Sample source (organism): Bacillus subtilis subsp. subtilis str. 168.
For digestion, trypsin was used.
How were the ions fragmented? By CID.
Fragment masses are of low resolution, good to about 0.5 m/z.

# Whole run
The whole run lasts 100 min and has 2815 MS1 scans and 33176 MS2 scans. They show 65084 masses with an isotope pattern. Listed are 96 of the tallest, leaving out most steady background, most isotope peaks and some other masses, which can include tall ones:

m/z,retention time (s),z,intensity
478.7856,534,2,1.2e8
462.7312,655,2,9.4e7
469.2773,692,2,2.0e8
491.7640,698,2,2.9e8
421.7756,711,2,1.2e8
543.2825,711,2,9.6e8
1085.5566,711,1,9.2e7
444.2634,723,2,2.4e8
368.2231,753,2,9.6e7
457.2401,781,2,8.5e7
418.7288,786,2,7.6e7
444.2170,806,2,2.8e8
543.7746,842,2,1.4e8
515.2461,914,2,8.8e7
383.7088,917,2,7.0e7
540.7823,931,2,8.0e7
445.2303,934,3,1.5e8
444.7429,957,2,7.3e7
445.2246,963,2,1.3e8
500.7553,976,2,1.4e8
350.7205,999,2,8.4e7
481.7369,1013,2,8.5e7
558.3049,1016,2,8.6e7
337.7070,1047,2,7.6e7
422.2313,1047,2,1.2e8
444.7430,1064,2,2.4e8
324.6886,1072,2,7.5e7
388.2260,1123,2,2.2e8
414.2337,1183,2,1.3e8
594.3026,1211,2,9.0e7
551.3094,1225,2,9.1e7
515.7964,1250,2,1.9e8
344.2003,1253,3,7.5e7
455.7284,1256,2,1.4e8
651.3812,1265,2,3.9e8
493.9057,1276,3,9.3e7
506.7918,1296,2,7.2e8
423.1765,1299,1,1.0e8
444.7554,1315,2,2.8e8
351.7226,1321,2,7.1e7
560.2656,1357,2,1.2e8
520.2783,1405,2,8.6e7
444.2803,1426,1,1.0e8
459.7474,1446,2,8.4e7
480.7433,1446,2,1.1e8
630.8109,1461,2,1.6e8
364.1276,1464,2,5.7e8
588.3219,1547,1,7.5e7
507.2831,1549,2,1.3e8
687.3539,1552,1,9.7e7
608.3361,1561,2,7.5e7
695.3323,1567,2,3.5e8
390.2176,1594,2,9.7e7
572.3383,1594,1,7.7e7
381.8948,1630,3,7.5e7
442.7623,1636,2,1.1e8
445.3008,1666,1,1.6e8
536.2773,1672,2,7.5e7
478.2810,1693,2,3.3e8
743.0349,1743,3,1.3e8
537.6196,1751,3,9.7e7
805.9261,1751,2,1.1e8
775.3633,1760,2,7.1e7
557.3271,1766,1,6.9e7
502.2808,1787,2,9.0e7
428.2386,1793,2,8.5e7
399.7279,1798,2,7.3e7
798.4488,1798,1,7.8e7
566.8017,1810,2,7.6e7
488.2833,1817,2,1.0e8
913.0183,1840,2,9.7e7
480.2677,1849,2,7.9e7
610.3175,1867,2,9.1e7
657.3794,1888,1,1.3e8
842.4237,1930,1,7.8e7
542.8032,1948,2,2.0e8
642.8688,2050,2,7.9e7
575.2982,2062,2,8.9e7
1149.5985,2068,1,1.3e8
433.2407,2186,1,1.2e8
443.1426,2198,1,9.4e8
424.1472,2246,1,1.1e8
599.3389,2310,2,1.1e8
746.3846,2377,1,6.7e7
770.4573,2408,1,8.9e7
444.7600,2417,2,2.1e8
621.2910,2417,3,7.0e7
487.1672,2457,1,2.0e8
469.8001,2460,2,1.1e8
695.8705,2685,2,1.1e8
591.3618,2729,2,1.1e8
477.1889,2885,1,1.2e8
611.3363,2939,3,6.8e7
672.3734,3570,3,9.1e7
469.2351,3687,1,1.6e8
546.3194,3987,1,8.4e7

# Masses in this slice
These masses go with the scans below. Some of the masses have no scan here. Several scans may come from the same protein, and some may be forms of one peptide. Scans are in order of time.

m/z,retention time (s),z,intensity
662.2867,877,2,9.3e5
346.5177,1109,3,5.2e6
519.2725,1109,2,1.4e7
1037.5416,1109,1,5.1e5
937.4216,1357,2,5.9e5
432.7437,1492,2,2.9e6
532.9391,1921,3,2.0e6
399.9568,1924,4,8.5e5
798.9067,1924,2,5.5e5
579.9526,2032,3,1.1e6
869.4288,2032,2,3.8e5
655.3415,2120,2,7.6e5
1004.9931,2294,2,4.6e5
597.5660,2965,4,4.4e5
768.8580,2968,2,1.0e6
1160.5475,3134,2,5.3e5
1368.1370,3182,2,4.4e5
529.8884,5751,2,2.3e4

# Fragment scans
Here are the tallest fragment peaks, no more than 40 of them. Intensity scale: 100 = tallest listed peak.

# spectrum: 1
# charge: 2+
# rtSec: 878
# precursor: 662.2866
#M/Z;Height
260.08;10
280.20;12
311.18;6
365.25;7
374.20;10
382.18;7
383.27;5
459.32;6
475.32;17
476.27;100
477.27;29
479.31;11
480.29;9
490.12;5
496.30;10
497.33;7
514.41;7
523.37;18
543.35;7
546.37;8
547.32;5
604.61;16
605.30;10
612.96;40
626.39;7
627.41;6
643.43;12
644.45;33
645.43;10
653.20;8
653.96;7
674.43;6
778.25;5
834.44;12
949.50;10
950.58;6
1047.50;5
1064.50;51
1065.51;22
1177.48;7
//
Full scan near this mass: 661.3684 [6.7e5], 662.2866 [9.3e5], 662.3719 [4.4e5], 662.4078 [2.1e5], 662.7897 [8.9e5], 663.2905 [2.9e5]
Call: VC[Carbamidomethyl]DDC[Carbamidomethyl]QATNIK (confident, 99%)
Source protein: UPF0741 protein YwzC (ywzC, O32280)
Identified fragments: 374.20: y3, 475.32: y4, 546.37: y5, 674.43: y6, 834.44: y7, 949.50: y8, 1064.50: y9, 612.96: y10++, 490.12: b4, 778.25: b6, 1177.48: b10, 260.08: b2 or y2, 653.20: p-H2O++, 950.58: y8 isotope, 1065.51: y9 isotope

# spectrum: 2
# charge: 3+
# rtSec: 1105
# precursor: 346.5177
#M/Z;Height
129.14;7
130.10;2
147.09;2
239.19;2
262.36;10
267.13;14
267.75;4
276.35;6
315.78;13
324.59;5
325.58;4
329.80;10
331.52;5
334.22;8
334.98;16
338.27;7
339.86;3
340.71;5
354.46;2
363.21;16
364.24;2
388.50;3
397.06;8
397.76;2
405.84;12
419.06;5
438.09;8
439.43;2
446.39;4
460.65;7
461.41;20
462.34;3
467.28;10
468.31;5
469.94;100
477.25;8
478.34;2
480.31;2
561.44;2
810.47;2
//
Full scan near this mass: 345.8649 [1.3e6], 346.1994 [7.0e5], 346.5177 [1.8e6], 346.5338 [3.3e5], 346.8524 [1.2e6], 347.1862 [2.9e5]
Call: VKWFNSEK (confident, 99%)
Source protein: Cold shock protein CspB (cspB, P32081)
Identified fragments: 147.09: y1, 276.35: y2, 363.21: y3, 477.25: y4, 810.47: y6, 405.84: y6++, 469.94: y7++, 561.44: b4, 338.27: b5++, 446.39: b7++, 129.14: y1-H2O, 340.71: p-H2O+++, 364.24: y3 isotope, 478.34: y4 isotope

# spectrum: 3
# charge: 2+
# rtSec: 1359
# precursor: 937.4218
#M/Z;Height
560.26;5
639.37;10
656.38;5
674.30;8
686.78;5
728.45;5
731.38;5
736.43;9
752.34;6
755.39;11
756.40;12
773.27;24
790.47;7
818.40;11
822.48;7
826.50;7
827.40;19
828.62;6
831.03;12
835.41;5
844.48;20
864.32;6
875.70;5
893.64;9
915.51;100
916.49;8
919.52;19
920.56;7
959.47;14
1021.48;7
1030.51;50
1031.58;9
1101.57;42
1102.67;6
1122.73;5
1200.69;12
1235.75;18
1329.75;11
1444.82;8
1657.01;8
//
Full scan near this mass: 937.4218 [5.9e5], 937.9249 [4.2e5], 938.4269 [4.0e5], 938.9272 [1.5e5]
Call: NVSEDEVADPSGNENVAK (confident, 99%)
Source protein: Ribosome-binding ATPase YchF (ychF, P37518)
Identified fragments: 560.26: y5, 731.38: y7, 818.40: y8, 915.51: y9, 1030.51: y10, 1101.57: y11, 1200.69: y12, 1329.75: y13, 1444.82: y14, 831.03: y16++, 773.27: b7, 844.48: b8, 959.47: b9, 755.39: b7-H2O, 756.40: b7-NH3, 826.50: b8-H2O, 827.40: b8-NH3, 916.49: y9 isotope, 1031.58: y10 isotope, 1102.67: y11 isotope

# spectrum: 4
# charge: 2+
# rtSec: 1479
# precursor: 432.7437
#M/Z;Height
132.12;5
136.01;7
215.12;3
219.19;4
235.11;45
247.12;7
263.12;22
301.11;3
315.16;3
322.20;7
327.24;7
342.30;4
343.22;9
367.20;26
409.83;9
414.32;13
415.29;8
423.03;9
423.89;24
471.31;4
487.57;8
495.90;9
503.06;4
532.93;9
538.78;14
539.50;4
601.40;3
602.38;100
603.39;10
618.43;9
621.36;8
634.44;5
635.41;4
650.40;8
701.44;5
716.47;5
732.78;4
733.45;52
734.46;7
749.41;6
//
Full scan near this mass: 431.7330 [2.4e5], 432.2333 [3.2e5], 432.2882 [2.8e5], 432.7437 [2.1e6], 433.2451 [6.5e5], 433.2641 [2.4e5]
Call: YVKNLDI (possible, 60%)
Source protein: DNA gyrase subunit B (gyrB, P05652), if the peptide is right
Identified fragments: 132.12: y1, 247.12: y2, 602.38: y5, 701.44: y6, 263.12: b2, 618.43: b5, 733.45: b6, 367.20: b6++, 343.22: y3-NH3, 601.40: b5-NH3, 716.47: b6-NH3, 235.11: a2, 423.89: p-H2O++, 603.39: y5 isotope, 734.46: b6 isotope

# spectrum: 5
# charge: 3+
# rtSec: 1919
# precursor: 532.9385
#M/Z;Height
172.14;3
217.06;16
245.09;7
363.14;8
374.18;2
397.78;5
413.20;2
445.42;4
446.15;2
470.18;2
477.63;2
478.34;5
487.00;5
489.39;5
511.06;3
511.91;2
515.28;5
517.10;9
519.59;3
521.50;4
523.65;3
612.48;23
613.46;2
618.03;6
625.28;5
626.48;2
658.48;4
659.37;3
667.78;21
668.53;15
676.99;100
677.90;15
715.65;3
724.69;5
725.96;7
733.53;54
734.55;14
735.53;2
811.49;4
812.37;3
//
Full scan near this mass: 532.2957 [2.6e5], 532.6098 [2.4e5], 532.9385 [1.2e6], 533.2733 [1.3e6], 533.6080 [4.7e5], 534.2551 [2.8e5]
Relative to scan 2, this peptide measures about 559.26 Da heavier. Recurring here: scan 2's y3. Shifted by that mass, divided by the ion's charge: that scan's b5++ to 618.03 (b10++ here), b7++ to 725.96 (b12++ here).
Call: MLEGKVKWFN[Deamidated]SEK (confident, 98%)
Source protein: Cold shock protein CspB (cspB, P32081)
Identified fragments: 363.14: y3, 625.28: y5, 811.49: y6, 612.48: y10++, 676.99: y11++, 733.53: y12++, 245.09: b2, 374.18: b3, 658.48: b6, 487.00: b8++, 618.03: b10++, 725.96: b12++, 667.78: y11-H2O++, 413.20: b4-H2O, 217.06: a2, 626.48: y5 isotope

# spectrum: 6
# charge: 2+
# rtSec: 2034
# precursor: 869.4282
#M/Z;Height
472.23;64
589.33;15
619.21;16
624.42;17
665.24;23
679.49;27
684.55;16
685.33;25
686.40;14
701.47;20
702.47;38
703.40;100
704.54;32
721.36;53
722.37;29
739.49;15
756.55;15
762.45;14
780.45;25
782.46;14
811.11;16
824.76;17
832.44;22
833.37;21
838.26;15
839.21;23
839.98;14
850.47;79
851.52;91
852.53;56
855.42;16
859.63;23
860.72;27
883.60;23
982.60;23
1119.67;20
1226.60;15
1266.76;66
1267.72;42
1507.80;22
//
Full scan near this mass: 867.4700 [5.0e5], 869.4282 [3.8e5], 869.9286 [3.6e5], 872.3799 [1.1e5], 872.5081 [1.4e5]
Call: AREDFHVGNLYFNR (probable, 90%)
Source protein: 1-pyrroline-5-carboxylate dehydrogenase (rocA, P39634)
Identified fragments: 883.60: y7, 982.60: y8, 1119.67: y9, 1266.76: y10, 472.23: b4, 756.55: b6, 855.42: b7, 782.46: b13++, 739.49: b6-NH3, 860.72: p-H2O++, 1267.72: y10 isotope

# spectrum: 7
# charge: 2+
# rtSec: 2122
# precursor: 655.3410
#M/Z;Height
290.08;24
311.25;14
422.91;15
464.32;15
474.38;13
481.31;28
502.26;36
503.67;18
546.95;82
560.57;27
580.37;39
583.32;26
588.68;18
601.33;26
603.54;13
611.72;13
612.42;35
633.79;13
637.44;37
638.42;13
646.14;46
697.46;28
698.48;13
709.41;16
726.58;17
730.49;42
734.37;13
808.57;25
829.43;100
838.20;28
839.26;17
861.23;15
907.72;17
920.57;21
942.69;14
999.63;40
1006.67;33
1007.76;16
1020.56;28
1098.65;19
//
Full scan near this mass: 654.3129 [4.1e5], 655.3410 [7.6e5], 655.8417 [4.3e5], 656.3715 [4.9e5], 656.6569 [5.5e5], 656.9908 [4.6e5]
Call: PNVGIVEVPDDR (confident, 99%)
Source protein: Ribosome-binding ATPase YchF (ychF, P37518)
Identified fragments: 290.08: y2, 502.26: y4, 601.33: y5, 730.49: y6, 829.43: y7, 999.63: y9, 1098.65: y10, 311.25: b3, 481.31: b5, 580.37: b6, 709.41: b7, 808.57: b8, 1020.56: b10, 583.32: y5-H2O, 464.32: b5-NH3, 646.14: p-H2O++

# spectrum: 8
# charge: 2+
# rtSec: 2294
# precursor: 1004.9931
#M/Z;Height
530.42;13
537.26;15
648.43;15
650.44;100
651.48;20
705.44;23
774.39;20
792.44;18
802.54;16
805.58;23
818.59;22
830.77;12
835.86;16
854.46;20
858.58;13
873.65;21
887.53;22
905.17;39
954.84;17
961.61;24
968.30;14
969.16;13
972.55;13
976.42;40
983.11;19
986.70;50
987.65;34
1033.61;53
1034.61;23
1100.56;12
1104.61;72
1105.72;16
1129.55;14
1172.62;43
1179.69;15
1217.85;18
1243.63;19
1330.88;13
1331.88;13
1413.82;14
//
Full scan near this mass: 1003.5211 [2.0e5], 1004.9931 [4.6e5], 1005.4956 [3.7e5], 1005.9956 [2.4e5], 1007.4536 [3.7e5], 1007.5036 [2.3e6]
Call: TVAYEDLLAGGGMAGAKEAGK (probable, 90%)
Source protein: Ribosome-binding ATPase YchF (ychF, P37518)
Identified fragments: 1033.61: y12, 1104.61: y13, 1217.85: y14, 1330.88: y15, 905.17: y19++, 954.84: y20++, 792.44: b7, 774.39: b7-H2O, 887.53: b8-H2O, 1129.55: b12-H2O, 976.42: y11 or b9, 1034.61: y12 isotope, 1105.72: y13 isotope

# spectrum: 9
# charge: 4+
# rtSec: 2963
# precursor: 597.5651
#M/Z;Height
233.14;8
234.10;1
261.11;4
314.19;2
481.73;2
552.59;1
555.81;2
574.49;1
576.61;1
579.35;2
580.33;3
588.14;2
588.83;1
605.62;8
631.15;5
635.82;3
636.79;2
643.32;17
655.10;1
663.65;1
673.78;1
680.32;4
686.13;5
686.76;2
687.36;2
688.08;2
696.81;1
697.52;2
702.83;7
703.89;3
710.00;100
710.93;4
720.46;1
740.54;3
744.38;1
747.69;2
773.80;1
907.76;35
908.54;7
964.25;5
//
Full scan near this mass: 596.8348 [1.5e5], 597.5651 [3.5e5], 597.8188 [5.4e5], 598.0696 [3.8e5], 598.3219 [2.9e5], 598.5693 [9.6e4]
Call: FIAEIPDDLLENLNEKKETR (probable, 90%)
Source protein: ATP-dependent DNA helicase PcrA (pcrA, O34580)
Identified fragments: 631.15: y10++, 907.76: y15++, 964.25: y16++, 710.00: y18+++, 261.11: b2, 314.19: b3-H2O, 233.14: a2

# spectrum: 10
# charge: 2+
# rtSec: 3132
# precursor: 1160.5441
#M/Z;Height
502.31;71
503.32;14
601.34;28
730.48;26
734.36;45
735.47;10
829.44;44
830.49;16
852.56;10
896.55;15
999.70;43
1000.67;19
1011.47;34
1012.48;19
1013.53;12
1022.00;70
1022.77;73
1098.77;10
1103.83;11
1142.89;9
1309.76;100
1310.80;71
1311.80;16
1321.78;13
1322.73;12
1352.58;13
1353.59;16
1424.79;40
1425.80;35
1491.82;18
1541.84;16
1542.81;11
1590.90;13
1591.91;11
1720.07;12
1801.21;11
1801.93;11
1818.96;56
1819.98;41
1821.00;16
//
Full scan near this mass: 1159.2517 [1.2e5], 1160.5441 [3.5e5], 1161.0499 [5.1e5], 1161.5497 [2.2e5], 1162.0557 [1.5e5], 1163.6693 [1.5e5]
Relative to scan 7, this peptide measures about 1010.41 Da heavier. Recurring here: that scan's y4, y5, y6, y7, y9 and y10. Shifted by that mass: scan 7's b3 to 1321.78 (b11 here), b5 to 1491.82 (b13 here), b6 to 1590.90 (b14 here), b8 to 1818.96 (b16 here).
Call: NYPFC[Carbamidomethyl]TIDPNVGIVEVPDDR (confident, 99%)
Source protein: Ribosome-binding ATPase YchF (ychF, P37518)
Identified fragments: 502.31: y4, 601.34: y5, 730.48: y6, 829.44: y7, 999.70: y9, 1098.77: y10, 1309.76: y12, 1424.79: y13, 1022.00: y18++, 1103.83: y19++, 896.55: b7, 1011.47: b8, 1321.78: b11, 1491.82: b13, 1590.90: b14, 1818.96: b16, 1801.93: b16-NH3, 503.32: y4 isotope, 830.49: y7 isotope, 1000.67: y9 isotope, 1012.48: b8 isotope, 1310.80: y12 isotope, 1322.73: b11 isotope, 1425.80: y13 isotope, 1591.91: b14 isotope, 1819.98: b16 isotope

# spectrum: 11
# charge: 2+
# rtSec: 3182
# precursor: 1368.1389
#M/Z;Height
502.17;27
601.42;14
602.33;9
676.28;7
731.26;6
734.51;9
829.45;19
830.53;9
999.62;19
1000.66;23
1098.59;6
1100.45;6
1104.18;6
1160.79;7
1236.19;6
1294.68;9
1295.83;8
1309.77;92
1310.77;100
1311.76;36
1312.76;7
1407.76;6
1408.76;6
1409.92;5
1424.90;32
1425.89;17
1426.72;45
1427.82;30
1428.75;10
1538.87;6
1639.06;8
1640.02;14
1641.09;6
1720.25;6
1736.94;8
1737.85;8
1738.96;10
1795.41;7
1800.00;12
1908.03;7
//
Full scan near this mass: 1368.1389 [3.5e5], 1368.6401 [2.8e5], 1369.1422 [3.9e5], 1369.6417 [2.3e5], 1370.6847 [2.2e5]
Compared with scan 10, this peptide measures about 415.19 Da heavier. The peaks in common include that scan's y4, y5, y7, y9, y10, y12 and y13. Shifted by that mass: scan 10's b8 to 1426.72 (b13 here), b11 to 1736.94 (b16 here).
Call: GAESANYPFC[Carbamidomethyl]TIDPNVGIVEVPDDR (probable, 90%)
Source protein: Ribosome-binding ATPase YchF (ychF, P37518)
Identified fragments: 502.17: y4, 601.42: y5, 829.45: y7, 999.62: y9, 1098.59: y10, 1309.77: y12, 1424.90: y13, 1639.06: y15, 1160.79: y20++, 1426.72: b13, 1736.94: b16, 1407.76: y13-NH3, 676.28: b7-NH3, 1294.68: b12-NH3, 1408.76: b13-H2O, 830.53: y7 isotope, 1295.83: b12-NH3 isotope, 1409.92: b13-H2O isotope, 1425.89: y13 isotope, 1427.82: b13 isotope, 1737.85: b16 isotope

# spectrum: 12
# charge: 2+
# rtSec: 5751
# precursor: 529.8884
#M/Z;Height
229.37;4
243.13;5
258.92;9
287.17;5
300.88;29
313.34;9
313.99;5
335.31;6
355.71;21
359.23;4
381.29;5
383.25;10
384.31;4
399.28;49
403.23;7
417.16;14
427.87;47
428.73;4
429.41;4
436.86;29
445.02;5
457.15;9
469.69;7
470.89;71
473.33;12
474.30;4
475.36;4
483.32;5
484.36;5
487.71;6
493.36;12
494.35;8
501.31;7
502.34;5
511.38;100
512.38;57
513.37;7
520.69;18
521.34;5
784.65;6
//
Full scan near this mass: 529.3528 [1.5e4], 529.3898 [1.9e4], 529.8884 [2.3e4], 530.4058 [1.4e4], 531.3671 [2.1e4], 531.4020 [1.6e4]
Call: no reliable match

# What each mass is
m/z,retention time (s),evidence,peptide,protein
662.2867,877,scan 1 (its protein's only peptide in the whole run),VC[Carbamidomethyl]DDC[Carbamidomethyl]QATNIK,ywzC (rests on one peptide)
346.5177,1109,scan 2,VKWFNSEK,cspB
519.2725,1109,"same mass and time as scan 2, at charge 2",VKWFNSEK,cspB
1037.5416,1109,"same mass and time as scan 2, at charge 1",VKWFNSEK,cspB
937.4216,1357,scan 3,NVSEDEVADPSGNENVAK,ychF
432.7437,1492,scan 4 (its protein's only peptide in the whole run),YVKNLDI (uncertain),"gyrB, if the peptide is right (rests on one peptide)"
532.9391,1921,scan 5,MLEGKVKWFN[Deamidated]SEK,cspB
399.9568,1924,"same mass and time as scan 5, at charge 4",MLEGKVKWFN[Deamidated]SEK,cspB
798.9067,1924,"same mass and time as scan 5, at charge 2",MLEGKVKWFN[Deamidated]SEK,cspB
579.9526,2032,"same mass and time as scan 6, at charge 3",AREDFHVGNLYFNR,rocA
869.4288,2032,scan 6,AREDFHVGNLYFNR,rocA
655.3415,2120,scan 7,PNVGIVEVPDDR,ychF
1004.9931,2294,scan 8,TVAYEDLLAGGGMAGAKEAGK,ychF
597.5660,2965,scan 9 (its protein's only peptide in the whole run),FIAEIPDDLLENLNEKKETR,pcrA (rests on one peptide)
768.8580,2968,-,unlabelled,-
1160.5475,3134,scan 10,NYPFC[Carbamidomethyl]TIDPNVGIVEVPDDR,ychF
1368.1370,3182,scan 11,GAESANYPFC[Carbamidomethyl]TIDPNVGIVEVPDDR,ychF
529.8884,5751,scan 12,unlabelled,-

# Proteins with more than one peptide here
- Scans 2 and 5: 2 peptides of Cold shock protein CspB (cspB, P32081). These scans cover residues 1-13 of its 67 residues.
- Scans 3, 7, 8, 10 and 11: 5 peptides of Ribosome-binding ATPase YchF (ychF, P37518). These scans cover residues 26-50, 207-224 and 324-344 of its 366 residues.